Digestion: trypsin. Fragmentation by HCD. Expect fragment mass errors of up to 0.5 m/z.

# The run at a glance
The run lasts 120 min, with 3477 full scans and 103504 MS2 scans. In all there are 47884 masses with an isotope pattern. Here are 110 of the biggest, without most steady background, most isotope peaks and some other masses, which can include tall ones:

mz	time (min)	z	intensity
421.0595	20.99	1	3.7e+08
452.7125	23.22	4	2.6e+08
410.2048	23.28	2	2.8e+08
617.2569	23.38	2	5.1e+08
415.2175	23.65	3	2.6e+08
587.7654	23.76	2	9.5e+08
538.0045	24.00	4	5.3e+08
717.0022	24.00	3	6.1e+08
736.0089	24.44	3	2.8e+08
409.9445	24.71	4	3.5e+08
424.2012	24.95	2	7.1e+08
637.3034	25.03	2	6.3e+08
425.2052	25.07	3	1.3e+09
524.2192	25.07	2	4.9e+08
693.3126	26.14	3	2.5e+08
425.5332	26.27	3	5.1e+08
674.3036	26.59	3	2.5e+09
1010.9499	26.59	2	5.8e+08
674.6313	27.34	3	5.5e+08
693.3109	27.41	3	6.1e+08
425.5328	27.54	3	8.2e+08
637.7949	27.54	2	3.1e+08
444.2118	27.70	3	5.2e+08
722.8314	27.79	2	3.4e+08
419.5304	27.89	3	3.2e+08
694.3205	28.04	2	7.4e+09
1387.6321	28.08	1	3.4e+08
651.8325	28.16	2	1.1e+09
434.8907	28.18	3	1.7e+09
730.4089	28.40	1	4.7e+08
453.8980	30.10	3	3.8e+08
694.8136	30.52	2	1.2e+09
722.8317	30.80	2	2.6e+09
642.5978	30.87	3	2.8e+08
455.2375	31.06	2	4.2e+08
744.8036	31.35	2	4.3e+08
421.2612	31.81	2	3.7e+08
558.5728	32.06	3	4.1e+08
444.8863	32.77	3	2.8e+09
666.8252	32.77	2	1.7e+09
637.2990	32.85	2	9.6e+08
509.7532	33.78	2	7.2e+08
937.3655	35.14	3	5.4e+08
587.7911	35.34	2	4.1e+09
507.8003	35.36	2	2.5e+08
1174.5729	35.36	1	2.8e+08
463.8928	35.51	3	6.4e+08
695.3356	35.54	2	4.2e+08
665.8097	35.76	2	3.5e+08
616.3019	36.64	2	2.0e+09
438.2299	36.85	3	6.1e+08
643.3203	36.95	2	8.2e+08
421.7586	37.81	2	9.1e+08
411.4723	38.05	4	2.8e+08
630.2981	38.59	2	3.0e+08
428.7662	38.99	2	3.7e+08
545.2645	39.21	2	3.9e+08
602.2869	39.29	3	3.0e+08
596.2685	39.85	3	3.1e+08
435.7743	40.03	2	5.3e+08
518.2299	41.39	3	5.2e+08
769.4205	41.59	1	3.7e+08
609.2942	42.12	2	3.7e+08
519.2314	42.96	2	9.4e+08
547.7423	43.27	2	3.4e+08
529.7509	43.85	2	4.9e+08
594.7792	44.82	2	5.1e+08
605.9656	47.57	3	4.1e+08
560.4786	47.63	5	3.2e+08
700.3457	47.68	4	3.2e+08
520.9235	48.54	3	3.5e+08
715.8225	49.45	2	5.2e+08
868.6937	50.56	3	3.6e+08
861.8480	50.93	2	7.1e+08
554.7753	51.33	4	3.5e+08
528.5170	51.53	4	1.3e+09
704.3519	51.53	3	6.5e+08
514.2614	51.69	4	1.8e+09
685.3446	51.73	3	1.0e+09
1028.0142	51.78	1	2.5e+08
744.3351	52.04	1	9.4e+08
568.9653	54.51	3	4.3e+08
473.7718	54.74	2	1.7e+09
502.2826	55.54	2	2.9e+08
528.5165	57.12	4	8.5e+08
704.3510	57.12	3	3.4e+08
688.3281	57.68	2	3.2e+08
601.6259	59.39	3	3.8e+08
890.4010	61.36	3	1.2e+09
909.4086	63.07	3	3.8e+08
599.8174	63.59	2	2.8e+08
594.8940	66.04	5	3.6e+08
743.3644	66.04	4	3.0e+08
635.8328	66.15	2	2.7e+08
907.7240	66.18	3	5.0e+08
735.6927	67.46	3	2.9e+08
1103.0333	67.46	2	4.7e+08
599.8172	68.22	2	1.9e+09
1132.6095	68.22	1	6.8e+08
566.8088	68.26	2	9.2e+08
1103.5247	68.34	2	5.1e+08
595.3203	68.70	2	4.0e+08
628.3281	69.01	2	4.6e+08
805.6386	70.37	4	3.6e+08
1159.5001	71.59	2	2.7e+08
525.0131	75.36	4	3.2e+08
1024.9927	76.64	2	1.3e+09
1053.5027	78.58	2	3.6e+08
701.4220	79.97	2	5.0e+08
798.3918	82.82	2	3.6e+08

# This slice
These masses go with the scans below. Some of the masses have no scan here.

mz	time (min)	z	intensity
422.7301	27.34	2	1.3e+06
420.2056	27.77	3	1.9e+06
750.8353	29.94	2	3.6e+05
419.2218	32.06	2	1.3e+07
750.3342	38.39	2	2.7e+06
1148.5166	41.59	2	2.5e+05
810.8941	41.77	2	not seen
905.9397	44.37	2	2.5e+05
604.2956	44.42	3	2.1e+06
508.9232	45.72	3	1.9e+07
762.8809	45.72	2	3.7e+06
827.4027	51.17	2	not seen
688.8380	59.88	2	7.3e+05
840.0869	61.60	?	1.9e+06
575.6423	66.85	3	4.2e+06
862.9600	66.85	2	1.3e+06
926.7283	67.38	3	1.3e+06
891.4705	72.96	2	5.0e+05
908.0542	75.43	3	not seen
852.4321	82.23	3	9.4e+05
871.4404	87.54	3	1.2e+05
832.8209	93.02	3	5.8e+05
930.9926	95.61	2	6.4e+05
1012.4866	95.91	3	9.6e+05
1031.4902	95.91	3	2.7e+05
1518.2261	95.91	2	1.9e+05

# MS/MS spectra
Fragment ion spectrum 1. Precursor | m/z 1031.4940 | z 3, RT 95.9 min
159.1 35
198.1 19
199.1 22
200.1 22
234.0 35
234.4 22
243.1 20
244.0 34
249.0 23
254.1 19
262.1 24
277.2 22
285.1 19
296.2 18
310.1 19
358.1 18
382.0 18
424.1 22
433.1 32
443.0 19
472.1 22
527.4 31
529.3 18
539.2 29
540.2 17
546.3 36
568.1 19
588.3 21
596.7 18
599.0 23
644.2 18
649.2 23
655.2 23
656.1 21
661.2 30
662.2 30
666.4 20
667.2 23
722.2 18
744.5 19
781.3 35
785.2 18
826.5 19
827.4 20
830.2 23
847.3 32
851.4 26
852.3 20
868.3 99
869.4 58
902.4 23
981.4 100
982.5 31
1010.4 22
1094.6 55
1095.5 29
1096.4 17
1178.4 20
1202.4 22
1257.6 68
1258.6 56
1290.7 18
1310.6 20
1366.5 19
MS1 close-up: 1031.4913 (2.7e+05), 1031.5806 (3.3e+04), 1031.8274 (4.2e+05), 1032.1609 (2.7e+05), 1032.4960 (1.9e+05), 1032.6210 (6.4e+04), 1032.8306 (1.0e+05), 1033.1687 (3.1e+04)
Peptide: [Carbamidomethyl]-GFGNIDGEYWLGLENIYLLSNQDNYK
Conf.: 0.65
Alternatives: something else (prob. 0.35)
Fragment assignments: [(159.1, "Imm-W"), (234.0, "a2"), (244.0, "b2-18"), (262.1, "b2"), (310.1, "y2"), (424.1, "y3"), (433.1, "b4"), (539.2, "y4"), (546.3, "b5"), (644.2, "b6-17"), (661.2, "b6"), (667.2, "y5"), (781.3, "y6"), (830.2, "b8-17"), (847.3, "b8"), (868.3, "y7"), (869.4, "y7 isotope"), (981.4, "y8"), (982.5, "y8 isotope"), (1010.4, "b9"), (1094.6, "y9"), (1095.5, "y9 isotope"), (1178.4, "b10-18"), (1257.6, "y10"), (1258.6, "y10 isotope"), (1366.5, "b12")]

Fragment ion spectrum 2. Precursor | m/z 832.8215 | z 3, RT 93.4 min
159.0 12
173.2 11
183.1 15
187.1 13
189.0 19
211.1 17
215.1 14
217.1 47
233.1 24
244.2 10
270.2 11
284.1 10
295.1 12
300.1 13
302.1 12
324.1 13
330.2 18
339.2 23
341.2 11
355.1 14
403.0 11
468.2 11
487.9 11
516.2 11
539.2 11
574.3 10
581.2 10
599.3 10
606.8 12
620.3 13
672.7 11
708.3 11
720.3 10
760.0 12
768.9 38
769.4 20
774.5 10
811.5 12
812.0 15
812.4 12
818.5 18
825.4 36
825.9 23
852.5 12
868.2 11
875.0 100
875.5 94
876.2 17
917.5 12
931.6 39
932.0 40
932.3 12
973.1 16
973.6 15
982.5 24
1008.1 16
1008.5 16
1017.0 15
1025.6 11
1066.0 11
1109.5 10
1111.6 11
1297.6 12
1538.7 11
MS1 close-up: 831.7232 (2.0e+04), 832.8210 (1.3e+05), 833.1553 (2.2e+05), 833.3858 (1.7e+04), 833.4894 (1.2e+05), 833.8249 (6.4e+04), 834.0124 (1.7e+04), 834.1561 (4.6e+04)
Peptide: LPLQSVKMLVVRGDIVLTSVDTL
Conf.: 0.99
Alternatives: nothing close
Fragment assignments: [(183.1, "a2"), (211.1, "b2"), (215.1, "y2-18"), (233.1, "y2"), (324.1, "b3"), (330.2, "y3-18"), (516.2, "y5-18"), (539.2, "b5"), (760.0, "b14-18^2"), (768.9, "b14^2"), (825.4, "b15^2"), (875.0, "b16^2"), (932.0, "b17^2"), (973.1, "b18-18^2"), (982.5, "b18^2 or a9"), (1025.6, "b19^2"), (1109.5, "b10")]

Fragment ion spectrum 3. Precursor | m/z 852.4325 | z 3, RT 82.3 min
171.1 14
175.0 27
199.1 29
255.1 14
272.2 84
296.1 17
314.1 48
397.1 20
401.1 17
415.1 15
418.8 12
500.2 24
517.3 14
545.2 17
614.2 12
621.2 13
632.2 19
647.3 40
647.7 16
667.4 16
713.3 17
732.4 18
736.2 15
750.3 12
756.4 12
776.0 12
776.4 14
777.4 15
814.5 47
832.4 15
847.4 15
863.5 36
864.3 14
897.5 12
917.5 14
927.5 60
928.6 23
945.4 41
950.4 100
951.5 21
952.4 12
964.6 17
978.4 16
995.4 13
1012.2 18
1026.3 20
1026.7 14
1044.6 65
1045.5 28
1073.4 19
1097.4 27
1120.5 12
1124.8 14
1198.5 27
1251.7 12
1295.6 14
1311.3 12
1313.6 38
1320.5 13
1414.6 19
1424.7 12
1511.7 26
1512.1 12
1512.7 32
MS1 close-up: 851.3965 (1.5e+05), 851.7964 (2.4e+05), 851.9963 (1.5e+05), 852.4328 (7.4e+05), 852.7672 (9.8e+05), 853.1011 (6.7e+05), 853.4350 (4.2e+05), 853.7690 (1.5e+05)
Peptide: FFLHSVTLVPTDTFSSEFVEPR
Conf.: 0.99
Alternatives: nothing close
Fragment assignments: [(175.0, "y1"), (255.1, "y2-17"), (272.2, "y2"), (401.1, "y3"), (500.2, "y4"), (517.3, "a4"), (545.2, "b4"), (614.2, "b5-18"), (632.2, "b5"), (647.3, "y5"), (713.3, "b6-18"), (756.4, "y13^2"), (776.4, "y6"), (832.4, "b7"), (847.4, "b15^2"), (863.5, "y7"), (927.5, "b8-18"), (928.6, "b8-18 isotope"), (945.4, "b8"), (950.4, "y8"), (951.5, "y8 isotope"), (1044.6, "b9"), (1045.5, "b9 isotope"), (1097.4, "y9"), (1198.5, "y10"), (1295.6, "y11-18"), (1313.6, "y11"), (1414.6, "y12"), (1511.7, "y13")]

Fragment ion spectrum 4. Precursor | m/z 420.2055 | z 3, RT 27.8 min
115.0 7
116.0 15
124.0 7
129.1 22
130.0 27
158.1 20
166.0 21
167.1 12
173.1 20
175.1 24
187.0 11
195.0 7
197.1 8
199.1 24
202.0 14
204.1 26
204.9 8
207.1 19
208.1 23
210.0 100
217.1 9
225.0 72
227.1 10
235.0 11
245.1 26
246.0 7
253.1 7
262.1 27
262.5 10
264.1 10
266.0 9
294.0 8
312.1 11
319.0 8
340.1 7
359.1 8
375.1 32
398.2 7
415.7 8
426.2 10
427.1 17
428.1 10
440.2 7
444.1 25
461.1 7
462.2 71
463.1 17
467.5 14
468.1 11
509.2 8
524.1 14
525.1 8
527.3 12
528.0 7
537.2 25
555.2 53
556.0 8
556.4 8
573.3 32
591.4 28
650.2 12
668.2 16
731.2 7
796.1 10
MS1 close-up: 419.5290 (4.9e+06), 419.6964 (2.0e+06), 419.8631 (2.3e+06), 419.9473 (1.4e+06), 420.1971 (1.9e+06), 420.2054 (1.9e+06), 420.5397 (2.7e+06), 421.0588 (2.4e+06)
Peptide: SHSGGELESLSR
Conf.: 0.99
Alternatives: nothing close
Fragment assignments: [(175.1, "y1"), (197.1, "a2"), (207.1, "b2-18"), (225.0, "b2"), (262.1, "y2"), (294.0, "b3-18"), (312.1, "b3"), (375.1, "y3"), (398.2, "a5"), (426.2, "b5"), (462.2, "y4"), (463.1, "y4 isotope"), (555.2, "b6"), (573.3, "y5-18"), (591.4, "y5"), (668.2, "b7")]

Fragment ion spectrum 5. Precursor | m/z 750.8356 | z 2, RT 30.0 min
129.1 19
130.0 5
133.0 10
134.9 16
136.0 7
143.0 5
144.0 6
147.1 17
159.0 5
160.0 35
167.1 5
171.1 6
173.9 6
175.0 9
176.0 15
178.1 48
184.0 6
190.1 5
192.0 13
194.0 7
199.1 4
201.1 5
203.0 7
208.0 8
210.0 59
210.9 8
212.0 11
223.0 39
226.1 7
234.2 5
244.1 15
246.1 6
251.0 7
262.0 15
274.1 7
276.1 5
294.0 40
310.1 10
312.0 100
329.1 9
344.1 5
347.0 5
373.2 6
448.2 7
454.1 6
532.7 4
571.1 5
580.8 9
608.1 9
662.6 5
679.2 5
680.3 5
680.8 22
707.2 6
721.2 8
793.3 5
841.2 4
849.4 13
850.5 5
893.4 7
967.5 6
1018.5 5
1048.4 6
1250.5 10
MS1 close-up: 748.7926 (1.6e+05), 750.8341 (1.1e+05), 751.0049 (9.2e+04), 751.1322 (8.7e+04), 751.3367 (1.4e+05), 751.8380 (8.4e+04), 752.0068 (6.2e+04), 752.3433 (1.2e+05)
Peptide: SYSDAQQLC[Carbamidomethyl]TEAK
Conf.: 0.99
Alternatives: nothing close
Fragment assignments: [(129.1, "y1-18"), (147.1, "y1"), (201.1, "y2-17"), (223.0, "a2"), (251.0, "b2"), (310.1, "a3"), (329.1, "y3-18"), (347.0, "y3"), (448.2, "y4"), (608.1, "y5"), (707.2, "y12^2"), (721.2, "y6"), (849.4, "y7"), (850.5, "y7 isotope"), (893.4, "b8"), (1048.4, "y9"), (1250.5, "y11")]

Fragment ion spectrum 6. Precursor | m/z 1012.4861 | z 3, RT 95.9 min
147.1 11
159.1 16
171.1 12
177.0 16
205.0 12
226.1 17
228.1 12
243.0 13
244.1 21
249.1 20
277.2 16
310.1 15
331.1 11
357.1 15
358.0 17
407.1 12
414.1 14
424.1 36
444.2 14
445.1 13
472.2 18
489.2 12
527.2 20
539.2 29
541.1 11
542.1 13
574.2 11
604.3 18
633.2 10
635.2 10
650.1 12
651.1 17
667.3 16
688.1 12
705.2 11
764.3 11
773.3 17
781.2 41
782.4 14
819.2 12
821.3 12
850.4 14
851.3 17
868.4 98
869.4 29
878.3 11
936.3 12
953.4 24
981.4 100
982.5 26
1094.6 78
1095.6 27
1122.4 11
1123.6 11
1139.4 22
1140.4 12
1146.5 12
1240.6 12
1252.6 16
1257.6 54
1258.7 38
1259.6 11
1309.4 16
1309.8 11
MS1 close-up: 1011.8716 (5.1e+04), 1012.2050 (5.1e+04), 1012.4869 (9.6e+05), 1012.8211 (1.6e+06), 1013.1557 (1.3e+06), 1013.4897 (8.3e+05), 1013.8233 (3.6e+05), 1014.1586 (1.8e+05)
Peptide: GFGNIDGEYWLGLENIYLLSNQDNYK
Conf.: 0.99
Alternatives: nothing close
Fragment assignments: [(147.1, "y1"), (159.1, "Imm-W"), (177.0, "a2"), (205.0, "b2"), (244.1, "b3-18"), (310.1, "y2"), (358.0, "b4-18"), (407.1, "y3-17"), (424.1, "y3"), (472.2, "b5-17"), (489.2, "b5"), (539.2, "y4"), (604.3, "b6"), (633.2, "a7"), (667.3, "y5"), (764.3, "y6-17"), (781.2, "y6"), (782.4, "y6 isotope"), (850.4, "y7-18"), (851.3, "y7-17"), (868.4, "y7"), (869.4, "y7 isotope"), (936.3, "b9-17"), (953.4, "b9"), (981.4, "y8"), (982.5, "y8 isotope"), (1094.6, "y9"), (1095.6, "y9 isotope"), (1122.4, "b10-17"), (1123.6, "y18^2"), (1139.4, "b10"), (1140.4, "b10 isotope"), (1252.6, "b11"), (1257.6, "y10"), (1258.7, "y10 isotope"), (1309.4, "b12")]

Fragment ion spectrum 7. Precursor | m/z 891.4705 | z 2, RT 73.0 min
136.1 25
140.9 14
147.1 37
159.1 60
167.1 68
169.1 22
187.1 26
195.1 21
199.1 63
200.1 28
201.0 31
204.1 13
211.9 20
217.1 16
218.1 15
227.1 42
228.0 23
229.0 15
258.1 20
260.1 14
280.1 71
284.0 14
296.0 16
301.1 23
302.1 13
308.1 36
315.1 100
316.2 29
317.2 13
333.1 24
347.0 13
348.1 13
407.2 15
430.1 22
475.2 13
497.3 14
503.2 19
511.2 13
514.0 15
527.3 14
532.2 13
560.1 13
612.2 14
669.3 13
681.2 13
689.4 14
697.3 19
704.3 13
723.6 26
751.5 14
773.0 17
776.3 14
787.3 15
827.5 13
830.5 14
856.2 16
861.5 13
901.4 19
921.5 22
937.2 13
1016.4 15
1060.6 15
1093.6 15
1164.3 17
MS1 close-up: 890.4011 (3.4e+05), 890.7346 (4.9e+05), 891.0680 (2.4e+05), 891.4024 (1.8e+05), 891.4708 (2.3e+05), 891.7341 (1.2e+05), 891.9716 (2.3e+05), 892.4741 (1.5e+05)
Peptide: [Carbamidomethyl]-HIVSEQGITAWVAWK
Conf.: 0.55
Alternatives: H[Carbamidomethyl]IVSEQGITAWVAWK (prob. 0.30)
Localization is not certain.
Fragment assignments for the leading candidate: [(147.1, "y1"), (159.1, "Imm-W"), (167.1, "a1"), (195.1, "b1"), (280.1, "a2"), (308.1, "b2"), (315.1, "y2-18"), (333.1, "y2"), (407.2, "b3"), (503.2, "y4"), (689.4, "y5"), (861.5, "y7"), (921.5, "b8"), (1093.6, "b10")]

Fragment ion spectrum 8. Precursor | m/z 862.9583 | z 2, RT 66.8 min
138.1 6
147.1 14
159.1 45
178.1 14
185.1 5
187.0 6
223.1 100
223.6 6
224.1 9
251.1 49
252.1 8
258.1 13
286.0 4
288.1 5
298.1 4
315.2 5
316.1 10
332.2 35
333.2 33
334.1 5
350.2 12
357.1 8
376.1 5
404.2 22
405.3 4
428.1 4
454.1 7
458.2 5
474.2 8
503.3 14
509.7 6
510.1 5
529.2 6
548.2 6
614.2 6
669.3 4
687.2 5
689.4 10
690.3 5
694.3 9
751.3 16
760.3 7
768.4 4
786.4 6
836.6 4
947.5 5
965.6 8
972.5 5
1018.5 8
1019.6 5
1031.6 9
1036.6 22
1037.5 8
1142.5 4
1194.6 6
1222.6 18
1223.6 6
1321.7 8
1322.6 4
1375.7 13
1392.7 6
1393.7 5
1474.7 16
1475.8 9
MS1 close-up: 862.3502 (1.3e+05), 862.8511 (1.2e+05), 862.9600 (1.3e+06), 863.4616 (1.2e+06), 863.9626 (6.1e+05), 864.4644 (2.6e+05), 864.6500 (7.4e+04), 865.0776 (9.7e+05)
Peptide: HIVSEQGITAWVAWK
Conf.: 0.99
Alternatives: nothing close
Fragment assignments: [(147.1, "y1"), (159.1, "Imm-W"), (223.1, "a2"), (251.1, "b2"), (315.2, "y2-18"), (316.1, "y2-17"), (332.2, "b3-18"), (333.2, "y2"), (350.2, "b3"), (404.2, "y3"), (405.3, "y3 isotope"), (503.3, "y4"), (548.2, "b5-18"), (689.4, "y5"), (690.3, "y5 isotope"), (694.3, "b6"), (751.3, "b7"), (760.3, "y6"), (947.5, "b9-18"), (965.6, "b9"), (1018.5, "b10-18"), (1031.6, "y9"), (1036.6, "b10"), (1037.5, "b10 isotope"), (1142.5, "y10-17"), (1194.6, "a11"), (1222.6, "b11"), (1223.6, "b11 isotope"), (1321.7, "b12"), (1322.6, "b12 isotope"), (1375.7, "y12"), (1392.7, "b13"), (1393.7, "b13 isotope"), (1474.7, "y13"), (1475.8, "y13 isotope")]

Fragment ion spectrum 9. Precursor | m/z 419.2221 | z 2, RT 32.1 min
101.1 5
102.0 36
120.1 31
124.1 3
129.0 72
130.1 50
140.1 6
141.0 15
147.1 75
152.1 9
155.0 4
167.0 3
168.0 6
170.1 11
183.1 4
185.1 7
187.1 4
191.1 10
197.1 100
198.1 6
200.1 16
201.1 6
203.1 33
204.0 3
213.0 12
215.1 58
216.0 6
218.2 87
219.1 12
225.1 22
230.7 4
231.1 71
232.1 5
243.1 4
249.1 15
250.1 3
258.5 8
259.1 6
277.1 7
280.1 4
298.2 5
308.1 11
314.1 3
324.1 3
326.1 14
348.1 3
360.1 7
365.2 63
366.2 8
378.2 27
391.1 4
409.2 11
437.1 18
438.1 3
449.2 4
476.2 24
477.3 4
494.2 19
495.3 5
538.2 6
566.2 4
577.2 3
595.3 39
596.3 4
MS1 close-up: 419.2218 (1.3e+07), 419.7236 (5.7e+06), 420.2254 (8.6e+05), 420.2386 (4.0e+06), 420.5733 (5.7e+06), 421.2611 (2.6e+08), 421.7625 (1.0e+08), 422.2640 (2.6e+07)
Peptide: ELTEFAK
Conf.: 0.95
Alternatives: nothing close
Fragment assignments: [(102.0, "a1"), (120.1, "Imm-F"), (129.0, "y1-18"), (147.1, "y1"), (200.1, "y2-18"), (215.1, "a2"), (218.2, "y2"), (225.1, "b2-18"), (243.1, "b2"), (326.1, "b3-18"), (365.2, "y3"), (366.2, "y3 isotope"), (476.2, "y4-18"), (494.2, "y4"), (495.3, "y4 isotope"), (595.3, "y5"), (596.3, "y5 isotope")]

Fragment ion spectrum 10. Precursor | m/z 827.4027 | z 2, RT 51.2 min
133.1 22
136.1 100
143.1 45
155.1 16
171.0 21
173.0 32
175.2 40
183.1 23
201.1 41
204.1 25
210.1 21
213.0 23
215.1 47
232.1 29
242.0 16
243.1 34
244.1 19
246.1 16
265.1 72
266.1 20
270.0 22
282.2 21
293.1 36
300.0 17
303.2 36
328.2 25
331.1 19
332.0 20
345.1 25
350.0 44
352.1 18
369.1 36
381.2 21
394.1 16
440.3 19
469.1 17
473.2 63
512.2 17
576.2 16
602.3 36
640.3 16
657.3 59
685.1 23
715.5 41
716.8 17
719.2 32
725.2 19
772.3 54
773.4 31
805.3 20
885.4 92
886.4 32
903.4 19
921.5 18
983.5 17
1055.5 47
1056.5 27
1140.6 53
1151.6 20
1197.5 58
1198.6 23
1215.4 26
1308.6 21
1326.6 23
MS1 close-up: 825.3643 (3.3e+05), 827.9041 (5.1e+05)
Peptide: VDIEGPDVNLEGPDGK
Conf.: 0.50
Alternatives: VDLEGPDVNLEGPDGK (prob. 0.50)
The I/L forms fit the peaks equally well.
Fragment assignments for the leading candidate: [(204.1, "y2"), (215.1, "b2"), (328.2, "b3"), (473.2, "y5"), (602.3, "y6"), (715.5, "y7"), (921.5, "b9-18"), (1140.6, "y11"), (1197.5, "y12"), (1198.6, "y12 isotope"), (1308.6, "y13-18"), (1326.6, "y13")]

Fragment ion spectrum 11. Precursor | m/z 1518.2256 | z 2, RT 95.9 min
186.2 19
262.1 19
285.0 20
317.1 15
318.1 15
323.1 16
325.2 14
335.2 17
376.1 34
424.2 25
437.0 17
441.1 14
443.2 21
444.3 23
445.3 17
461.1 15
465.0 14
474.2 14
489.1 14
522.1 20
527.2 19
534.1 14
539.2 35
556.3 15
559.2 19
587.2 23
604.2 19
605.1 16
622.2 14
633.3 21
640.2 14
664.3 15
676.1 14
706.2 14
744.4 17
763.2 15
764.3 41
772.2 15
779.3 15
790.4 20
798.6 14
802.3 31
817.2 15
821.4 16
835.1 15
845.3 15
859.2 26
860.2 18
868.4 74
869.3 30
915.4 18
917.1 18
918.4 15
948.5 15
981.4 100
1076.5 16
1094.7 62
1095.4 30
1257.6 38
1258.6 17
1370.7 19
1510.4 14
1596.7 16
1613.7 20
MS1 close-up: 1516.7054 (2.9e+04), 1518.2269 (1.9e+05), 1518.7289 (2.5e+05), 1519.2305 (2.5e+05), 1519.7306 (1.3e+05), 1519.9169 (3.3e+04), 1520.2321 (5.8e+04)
The same neutral mass as scan 6, at another charge and at about the same time. The peaks in common include scan 6's b5, b6, y3, y4, y7, y8, y9 and y10.
Peptide: GFGNIDGEYWLGLENIYLLSNQDNYK
Conf.: 0.99
Alternatives: nothing close
Fragment assignments: [(262.1, "b3"), (376.1, "b4"), (424.2, "y3"), (461.1, "a5"), (489.1, "b5"), (539.2, "y4"), (587.2, "b6-17"), (604.2, "b6"), (633.3, "a7"), (763.2, "y6-18"), (764.3, "y6-17"), (790.4, "b8"), (868.4, "y7"), (869.3, "y7 isotope"), (981.4, "y8"), (1076.5, "y9-18"), (1094.7, "y9"), (1257.6, "y10"), (1258.6, "y10 isotope"), (1370.7, "y11"), (1596.7, "y13-17"), (1613.7, "y13")]

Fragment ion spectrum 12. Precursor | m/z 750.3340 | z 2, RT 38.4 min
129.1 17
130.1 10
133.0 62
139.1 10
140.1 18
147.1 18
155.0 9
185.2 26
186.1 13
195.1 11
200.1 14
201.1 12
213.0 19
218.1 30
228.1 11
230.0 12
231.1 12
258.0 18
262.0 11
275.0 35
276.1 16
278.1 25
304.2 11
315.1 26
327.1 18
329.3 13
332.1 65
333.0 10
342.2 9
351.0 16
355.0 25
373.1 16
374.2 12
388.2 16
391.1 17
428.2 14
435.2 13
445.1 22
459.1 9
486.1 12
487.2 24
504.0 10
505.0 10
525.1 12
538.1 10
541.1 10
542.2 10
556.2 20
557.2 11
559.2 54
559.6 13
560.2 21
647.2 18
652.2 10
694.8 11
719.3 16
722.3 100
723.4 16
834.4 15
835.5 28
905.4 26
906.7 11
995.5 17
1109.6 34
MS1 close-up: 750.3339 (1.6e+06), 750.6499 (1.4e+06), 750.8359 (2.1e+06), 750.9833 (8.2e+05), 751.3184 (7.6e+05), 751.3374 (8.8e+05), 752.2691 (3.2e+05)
Peptide: ETC[Carbamidomethyl]NC[Carbamidomethyl]LYNINAK
Conf.: 0.99
Alternatives: nothing close
Fragment assignments: [(129.1, "y1-18"), (147.1, "y1"), (200.1, "y2-18"), (213.0, "b2-18"), (218.1, "y2"), (231.1, "b2"), (315.1, "y3-17"), (332.1, "y3"), (373.1, "b3-18"), (391.1, "b3"), (428.2, "y4-17"), (445.1, "y4"), (487.2, "b4-18"), (505.0, "b4"), (559.2, "y5"), (647.2, "b5-18"), (722.3, "y6"), (723.4, "y6 isotope"), (835.5, "y7"), (995.5, "y8"), (1109.6, "y9")]

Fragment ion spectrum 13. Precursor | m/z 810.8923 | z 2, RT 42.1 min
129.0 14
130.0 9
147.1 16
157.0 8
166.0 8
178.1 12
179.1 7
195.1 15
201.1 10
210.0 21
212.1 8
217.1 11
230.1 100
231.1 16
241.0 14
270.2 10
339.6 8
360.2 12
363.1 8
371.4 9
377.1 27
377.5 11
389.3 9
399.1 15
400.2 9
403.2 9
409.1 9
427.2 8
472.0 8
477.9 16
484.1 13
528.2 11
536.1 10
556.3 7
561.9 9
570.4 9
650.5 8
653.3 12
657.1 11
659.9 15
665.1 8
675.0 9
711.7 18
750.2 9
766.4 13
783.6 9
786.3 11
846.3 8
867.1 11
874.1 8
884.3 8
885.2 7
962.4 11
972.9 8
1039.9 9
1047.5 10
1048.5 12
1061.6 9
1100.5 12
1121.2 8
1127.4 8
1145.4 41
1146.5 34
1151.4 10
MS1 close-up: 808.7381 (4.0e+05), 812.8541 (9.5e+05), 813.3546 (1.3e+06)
Peptide: TQFVPEATEEEVNK
Conf.: 0.99
Alternatives: nothing close
Fragment assignments: [(129.0, "y1-18"), (147.1, "y1"), (212.1, "b2-18"), (230.1, "b2"), (360.2, "y3"), (377.1, "b3"), (556.3, "b5-17"), (1048.5, "y9"), (1127.4, "y10-18"), (1145.4, "y10"), (1146.5, "y10 isotope")]

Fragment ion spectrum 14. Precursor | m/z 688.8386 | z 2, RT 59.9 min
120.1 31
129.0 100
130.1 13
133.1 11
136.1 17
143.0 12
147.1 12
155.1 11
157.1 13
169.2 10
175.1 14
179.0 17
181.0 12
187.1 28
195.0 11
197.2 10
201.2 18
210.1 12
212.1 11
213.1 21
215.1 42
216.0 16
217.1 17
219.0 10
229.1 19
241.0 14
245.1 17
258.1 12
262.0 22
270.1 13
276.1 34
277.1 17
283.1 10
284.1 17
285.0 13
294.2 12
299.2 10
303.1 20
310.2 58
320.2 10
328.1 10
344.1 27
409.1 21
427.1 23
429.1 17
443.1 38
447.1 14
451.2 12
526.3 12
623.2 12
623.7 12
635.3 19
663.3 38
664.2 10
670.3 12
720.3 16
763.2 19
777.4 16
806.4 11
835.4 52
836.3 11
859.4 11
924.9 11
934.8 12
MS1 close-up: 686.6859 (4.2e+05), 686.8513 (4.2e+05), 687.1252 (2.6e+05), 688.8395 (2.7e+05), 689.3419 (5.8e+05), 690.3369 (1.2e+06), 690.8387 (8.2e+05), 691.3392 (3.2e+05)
Peptide: VDIDVPDVDVHGP
Conf.: 0.99
Alternatives: nothing close
Fragment assignments: [(155.1, "y2-18"), (187.1, "a2"), (197.2, "b2-18"), (215.1, "b2"), (310.2, "y3"), (328.1, "b3"), (409.1, "y4"), (443.1, "b4"), (623.2, "y6"), (835.4, "y8"), (836.3, "y8 isotope")]

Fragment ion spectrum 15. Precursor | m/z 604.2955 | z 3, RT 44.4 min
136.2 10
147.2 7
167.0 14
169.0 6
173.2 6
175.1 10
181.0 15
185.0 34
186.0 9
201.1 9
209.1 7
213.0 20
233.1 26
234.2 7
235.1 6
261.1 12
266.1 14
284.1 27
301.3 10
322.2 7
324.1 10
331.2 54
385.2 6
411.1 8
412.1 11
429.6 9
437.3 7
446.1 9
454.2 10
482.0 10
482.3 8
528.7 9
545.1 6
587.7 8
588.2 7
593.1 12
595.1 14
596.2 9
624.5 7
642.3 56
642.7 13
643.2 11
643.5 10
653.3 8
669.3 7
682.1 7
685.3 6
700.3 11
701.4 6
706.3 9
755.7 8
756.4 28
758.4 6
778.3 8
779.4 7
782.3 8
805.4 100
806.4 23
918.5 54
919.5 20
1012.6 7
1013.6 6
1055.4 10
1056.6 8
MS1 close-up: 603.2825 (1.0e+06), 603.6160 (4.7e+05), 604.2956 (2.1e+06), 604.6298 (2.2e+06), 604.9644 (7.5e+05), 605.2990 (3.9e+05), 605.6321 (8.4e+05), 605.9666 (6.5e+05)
Peptide: DPAQASDAHIYPVDVGR
Conf.: 0.99
Alternatives: nothing close
Fragment assignments: [(175.1, "y1"), (185.0, "a2"), (213.0, "b2"), (266.1, "b3-18"), (284.1, "b3"), (331.2, "y3"), (412.1, "b4"), (446.1, "y4"), (528.7, "y9^2"), (642.3, "y6"), (685.3, "b7"), (700.3, "y13^2"), (756.4, "b8"), (805.4, "y7"), (806.4, "y7 isotope"), (918.5, "y8"), (919.5, "y8 isotope"), (1055.4, "y9"), (1056.6, "y9 isotope")]

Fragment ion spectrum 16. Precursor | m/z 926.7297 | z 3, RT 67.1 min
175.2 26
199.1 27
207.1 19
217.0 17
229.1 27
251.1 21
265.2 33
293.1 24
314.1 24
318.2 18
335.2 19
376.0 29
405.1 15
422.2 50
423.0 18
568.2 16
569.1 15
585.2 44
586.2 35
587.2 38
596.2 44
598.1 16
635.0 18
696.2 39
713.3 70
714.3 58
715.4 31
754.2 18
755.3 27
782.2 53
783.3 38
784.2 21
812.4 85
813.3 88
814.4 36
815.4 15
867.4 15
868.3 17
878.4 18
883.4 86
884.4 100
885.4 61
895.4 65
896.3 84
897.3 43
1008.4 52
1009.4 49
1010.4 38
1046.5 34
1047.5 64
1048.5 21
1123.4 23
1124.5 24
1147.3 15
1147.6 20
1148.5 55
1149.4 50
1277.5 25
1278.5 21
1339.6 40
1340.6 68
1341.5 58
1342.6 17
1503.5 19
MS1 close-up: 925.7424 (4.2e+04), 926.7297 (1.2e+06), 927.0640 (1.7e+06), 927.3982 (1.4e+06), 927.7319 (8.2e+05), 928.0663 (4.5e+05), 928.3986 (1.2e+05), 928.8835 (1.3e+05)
Peptide: [Carbamidomethyl]-GNDDHWIIDTDYETYAVQYSC[Carbamidomethyl]R
Conf.: 0.50
Alternatives: GNDDH[Carbamidomethyl]WIIDTDYETYAVQYSC[Carbamidomethyl]R (prob. 0.10); something else (prob. 0.40)
Localization is not certain.
Fragment assignments for the leading candidate: [(175.2, "y1"), (229.1, "b2"), (293.1, "y4^2"), (318.2, "y2-17"), (335.2, "y2"), (405.1, "y3-17"), (422.2, "y3"), (423.0, "y3 isotope"), (568.2, "y4-17 or a5"), (585.2, "y4"), (596.2, "b5"), (713.3, "y5"), (782.2, "b6"), (812.4, "y6"), (878.4, "b7-17"), (883.4, "y7"), (895.4, "b7"), (1008.4, "b8"), (1046.5, "y8"), (1123.4, "b9"), (1147.6, "y9"), (1339.6, "b11")]

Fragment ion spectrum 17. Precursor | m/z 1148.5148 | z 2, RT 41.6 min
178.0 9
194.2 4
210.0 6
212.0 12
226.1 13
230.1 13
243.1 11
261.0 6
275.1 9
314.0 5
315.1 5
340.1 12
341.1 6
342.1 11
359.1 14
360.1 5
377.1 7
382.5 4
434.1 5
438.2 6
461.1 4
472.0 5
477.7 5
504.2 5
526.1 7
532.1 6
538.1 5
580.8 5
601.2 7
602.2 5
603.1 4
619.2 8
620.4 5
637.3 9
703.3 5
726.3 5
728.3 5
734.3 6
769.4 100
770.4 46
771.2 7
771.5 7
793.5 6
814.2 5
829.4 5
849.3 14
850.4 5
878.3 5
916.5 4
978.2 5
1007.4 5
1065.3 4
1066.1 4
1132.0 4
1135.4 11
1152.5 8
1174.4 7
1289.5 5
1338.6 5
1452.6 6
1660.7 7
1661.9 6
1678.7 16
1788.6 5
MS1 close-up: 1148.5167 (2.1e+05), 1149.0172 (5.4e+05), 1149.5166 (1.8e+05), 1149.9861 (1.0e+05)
Peptide: QTFLEPQNSVSSEETDDNKQ
Conf.: 0.99
Alternatives: nothing close
Fragment assignments: [(212.0, "b2-18"), (230.1, "b2"), (275.1, "y2"), (359.1, "b3-18"), (377.1, "b3"), (504.2, "y4"), (619.2, "y5 or b5"), (703.3, "y6-17"), (849.3, "y7"), (850.4, "y7 isotope"), (978.2, "y8"), (1065.3, "y9"), (1135.4, "y10-17"), (1152.5, "y10"), (1338.6, "y12"), (1452.6, "y13")]

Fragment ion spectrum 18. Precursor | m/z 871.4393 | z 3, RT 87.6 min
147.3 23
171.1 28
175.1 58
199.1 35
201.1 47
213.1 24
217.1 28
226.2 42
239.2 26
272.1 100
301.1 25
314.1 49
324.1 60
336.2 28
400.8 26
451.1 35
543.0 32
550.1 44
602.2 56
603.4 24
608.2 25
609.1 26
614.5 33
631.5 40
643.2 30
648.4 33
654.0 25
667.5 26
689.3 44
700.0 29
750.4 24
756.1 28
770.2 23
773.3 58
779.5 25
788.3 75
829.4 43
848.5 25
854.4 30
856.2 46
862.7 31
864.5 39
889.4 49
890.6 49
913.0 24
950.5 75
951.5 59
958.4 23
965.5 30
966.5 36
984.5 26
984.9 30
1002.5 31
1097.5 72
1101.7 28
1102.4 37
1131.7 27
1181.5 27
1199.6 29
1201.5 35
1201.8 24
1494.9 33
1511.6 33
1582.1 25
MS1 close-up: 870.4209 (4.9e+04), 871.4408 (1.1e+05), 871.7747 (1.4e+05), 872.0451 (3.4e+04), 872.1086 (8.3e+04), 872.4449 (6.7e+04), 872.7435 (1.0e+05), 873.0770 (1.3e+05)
Peptide: [Carbamidomethyl]-FFLHSVTLVPTDTFSSEFVEPR
Conf.: 0.40
Alternatives: FFLH[Carbamidomethyl]SVTLVPTDTFSSEFVEPR (prob. 0.30); something else (prob. 0.30)
Localization is not certain.
Fragment assignments for the leading candidate: [(175.1, "y1"), (201.1, "y3^2"), (272.1, "y2"), (324.1, "a2"), (602.2, "b4"), (603.4, "b4 isotope"), (689.3, "b5"), (756.1, "y13^2"), (788.3, "b6"), (862.7, "y15^2"), (889.4, "b7"), (913.0, "y16^2"), (950.5, "y8"), (984.5, "b8-18"), (1002.5, "b8"), (1097.5, "y9"), (1101.7, "b9"), (1181.5, "y10-17"), (1511.6, "y13")]

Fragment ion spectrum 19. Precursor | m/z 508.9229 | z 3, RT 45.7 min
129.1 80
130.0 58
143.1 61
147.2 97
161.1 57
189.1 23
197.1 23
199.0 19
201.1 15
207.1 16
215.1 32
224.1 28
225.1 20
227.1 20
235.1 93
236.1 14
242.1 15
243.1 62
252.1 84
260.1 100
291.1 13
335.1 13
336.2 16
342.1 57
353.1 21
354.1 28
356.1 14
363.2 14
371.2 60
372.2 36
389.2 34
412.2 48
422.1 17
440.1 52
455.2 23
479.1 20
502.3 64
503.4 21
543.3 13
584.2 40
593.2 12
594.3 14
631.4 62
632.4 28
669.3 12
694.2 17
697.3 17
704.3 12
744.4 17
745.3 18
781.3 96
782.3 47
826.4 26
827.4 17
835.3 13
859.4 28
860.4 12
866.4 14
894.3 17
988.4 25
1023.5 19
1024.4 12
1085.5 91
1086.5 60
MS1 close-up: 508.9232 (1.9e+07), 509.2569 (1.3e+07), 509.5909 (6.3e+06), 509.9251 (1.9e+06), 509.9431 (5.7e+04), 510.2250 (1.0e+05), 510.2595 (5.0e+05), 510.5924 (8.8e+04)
Peptide: STNHPEDLELELK
Conf.: 0.99
Alternatives: nothing close
Fragment assignments: [(129.1, "y1-18"), (147.2, "y1"), (161.1, "a2"), (189.1, "b2"), (242.1, "y2-18"), (260.1, "y2"), (389.2, "y3"), (422.1, "b4-18"), (440.1, "b4"), (502.3, "y4"), (503.4, "y4 isotope"), (543.3, "y9^2"), (631.4, "y5"), (632.4, "y5 isotope"), (669.3, "y11^2"), (744.4, "y6"), (781.3, "b7"), (782.3, "b7 isotope"), (859.4, "y7"), (860.4, "y7 isotope"), (894.3, "b8"), (988.4, "y8"), (1023.5, "b9"), (1024.4, "b9 isotope"), (1085.5, "y9"), (1086.5, "y9 isotope")]

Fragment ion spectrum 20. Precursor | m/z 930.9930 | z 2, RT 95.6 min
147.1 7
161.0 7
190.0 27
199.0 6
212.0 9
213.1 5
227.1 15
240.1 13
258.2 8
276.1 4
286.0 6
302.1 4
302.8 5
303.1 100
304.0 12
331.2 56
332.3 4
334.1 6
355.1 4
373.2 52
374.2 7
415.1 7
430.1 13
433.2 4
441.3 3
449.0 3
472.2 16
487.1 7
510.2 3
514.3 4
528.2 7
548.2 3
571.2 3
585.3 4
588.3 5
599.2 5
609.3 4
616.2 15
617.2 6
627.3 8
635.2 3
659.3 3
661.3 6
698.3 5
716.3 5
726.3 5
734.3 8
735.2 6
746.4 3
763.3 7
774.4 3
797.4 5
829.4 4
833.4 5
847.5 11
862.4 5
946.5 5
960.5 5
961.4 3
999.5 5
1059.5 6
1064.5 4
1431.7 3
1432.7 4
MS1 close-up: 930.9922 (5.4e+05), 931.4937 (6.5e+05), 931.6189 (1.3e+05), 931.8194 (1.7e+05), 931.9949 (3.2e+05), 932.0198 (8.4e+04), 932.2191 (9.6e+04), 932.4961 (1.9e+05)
Peptide: [Carbamidomethyl]-C[Carbamidomethyl]LVGEFVSDVLLVPEK
Conf.: 0.70
Alternatives: something else (prob. 0.30)
Fragment assignments: [(147.1, "y1"), (190.0, "a1"), (258.2, "y2-18"), (276.1, "y2"), (303.1, "a2"), (331.2, "b2"), (355.1, "y3-18"), (373.2, "y3"), (374.2, "y3 isotope"), (430.1, "b3"), (472.2, "y4"), (487.1, "b4"), (585.3, "y5"), (588.3, "a5"), (599.2, "b5-17"), (616.2, "b5"), (617.2, "b5 isotope"), (698.3, "y6"), (716.3, "y13^2"), (763.3, "b6"), (797.4, "y7"), (862.4, "b7"), (999.5, "y9"), (1064.5, "b9"), (1431.7, "y13"), (1432.7, "y13 isotope")]

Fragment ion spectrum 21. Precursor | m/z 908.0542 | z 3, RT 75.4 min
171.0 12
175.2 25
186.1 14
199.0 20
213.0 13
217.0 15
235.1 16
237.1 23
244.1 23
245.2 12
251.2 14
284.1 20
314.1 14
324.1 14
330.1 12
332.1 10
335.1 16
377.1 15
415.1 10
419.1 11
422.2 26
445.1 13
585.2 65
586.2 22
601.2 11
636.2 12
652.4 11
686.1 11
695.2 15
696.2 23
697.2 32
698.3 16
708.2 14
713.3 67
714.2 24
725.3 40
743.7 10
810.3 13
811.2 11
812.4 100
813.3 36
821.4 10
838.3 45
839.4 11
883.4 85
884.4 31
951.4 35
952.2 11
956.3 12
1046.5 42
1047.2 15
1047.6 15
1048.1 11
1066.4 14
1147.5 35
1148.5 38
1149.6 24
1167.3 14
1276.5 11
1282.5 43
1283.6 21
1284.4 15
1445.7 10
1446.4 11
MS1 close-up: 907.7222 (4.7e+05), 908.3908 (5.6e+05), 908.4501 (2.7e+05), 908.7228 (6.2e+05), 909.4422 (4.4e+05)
Peptide: GNDDHWIIDTDYETYAVQYSC[Carbamidomethyl]R selected as M+1
Conf.: 0.90
Alternatives: nothing close
Fragment assignments: [(175.2, "y1"), (335.1, "y2"), (422.2, "y3"), (585.2, "y4"), (586.2, "y4 isotope"), (695.2, "y5-18"), (696.2, "y5-17"), (697.2, "a6"), (708.2, "b6-17"), (713.3, "y5"), (714.2, "y5 isotope"), (725.3, "b6"), (810.3, "a7"), (812.4, "y6"), (813.3, "y6 isotope"), (821.4, "b7-17"), (838.3, "b7 or b14^2"), (883.4, "y7"), (884.4, "y7 isotope"), (951.4, "b8"), (952.2, "b8 isotope"), (1046.5, "y8"), (1066.4, "b9"), (1147.5, "y9"), (1276.5, "y10"), (1282.5, "b11"), (1283.6, "b11 isotope"), (1445.7, "b12")]

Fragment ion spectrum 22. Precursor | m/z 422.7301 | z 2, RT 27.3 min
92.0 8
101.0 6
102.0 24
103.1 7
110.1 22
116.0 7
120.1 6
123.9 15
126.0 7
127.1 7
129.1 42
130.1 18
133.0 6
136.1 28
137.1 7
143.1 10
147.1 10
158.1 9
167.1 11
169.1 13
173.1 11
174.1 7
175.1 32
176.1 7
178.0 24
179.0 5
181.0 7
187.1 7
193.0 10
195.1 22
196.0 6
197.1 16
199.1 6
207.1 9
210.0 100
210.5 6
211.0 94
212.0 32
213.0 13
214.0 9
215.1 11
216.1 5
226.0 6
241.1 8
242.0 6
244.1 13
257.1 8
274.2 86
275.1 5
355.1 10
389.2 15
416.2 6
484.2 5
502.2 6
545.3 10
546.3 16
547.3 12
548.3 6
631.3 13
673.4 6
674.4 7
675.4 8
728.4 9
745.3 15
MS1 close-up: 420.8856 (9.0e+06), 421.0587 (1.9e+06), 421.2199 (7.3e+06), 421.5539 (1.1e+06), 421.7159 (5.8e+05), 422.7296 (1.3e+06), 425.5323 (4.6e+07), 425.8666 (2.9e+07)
Peptide: VNEIDVR
Conf.: 0.95
Alternatives: nothing close
Fragment assignments: [(158.1, "y1-17"), (175.1, "y1"), (197.1, "b2-17"), (257.1, "y2-17"), (274.2, "y2"), (389.2, "y3"), (484.2, "y4-18"), (631.3, "y5"), (728.4, "y6-17"), (745.3, "y6")]

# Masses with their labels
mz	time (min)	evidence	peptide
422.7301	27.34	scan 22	VNEIDVR
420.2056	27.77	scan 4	SHSGGELESLSR
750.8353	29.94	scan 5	SYSDAQQLC[Carbamidomethyl]TEAK
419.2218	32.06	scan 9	ELTEFAK
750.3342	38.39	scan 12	ETC[Carbamidomethyl]NC[Carbamidomethyl]LYNINAK
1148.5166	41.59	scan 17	QTFLEPQNSVSSEETDDNKQ
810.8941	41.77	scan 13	TQFVPEATEEEVNK
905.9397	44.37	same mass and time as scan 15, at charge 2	DPAQASDAHIYPVDVGR
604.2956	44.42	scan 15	DPAQASDAHIYPVDVGR
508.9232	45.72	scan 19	STNHPEDLELELK
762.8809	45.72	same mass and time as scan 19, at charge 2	STNHPEDLELELK
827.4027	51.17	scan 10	VDIEGPDVNLEGPDGK (I or L uncertain)
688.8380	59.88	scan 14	VDIDVPDVDVHGP
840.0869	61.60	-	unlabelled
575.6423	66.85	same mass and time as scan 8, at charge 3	HIVSEQGITAWVAWK
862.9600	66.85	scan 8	HIVSEQGITAWVAWK
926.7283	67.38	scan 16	[Carbamidomethyl]-GNDDHWIIDTDYETYAVQYSC[Carbamidomethyl]R (only a guess)
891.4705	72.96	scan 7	[Carbamidomethyl]-HIVSEQGITAWVAWK (site uncertain)
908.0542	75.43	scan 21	GNDDHWIIDTDYETYAVQYSC[Carbamidomethyl]R selected as M+1
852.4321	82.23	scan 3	FFLHSVTLVPTDTFSSEFVEPR
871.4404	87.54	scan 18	[Carbamidomethyl]-FFLHSVTLVPTDTFSSEFVEPR (only a guess)
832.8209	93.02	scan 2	LPLQSVKMLVVRGDIVLTSVDTL
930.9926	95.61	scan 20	[Carbamidomethyl]-C[Carbamidomethyl]LVGEFVSDVLLVPEK (uncertain)
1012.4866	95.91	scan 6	GFGNIDGEYWLGLENIYLLSNQDNYK
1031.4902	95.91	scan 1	[Carbamidomethyl]-GFGNIDGEYWLGLENIYLLSNQDNYK (uncertain)
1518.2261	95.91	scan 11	GFGNIDGEYWLGLENIYLLSNQDNYK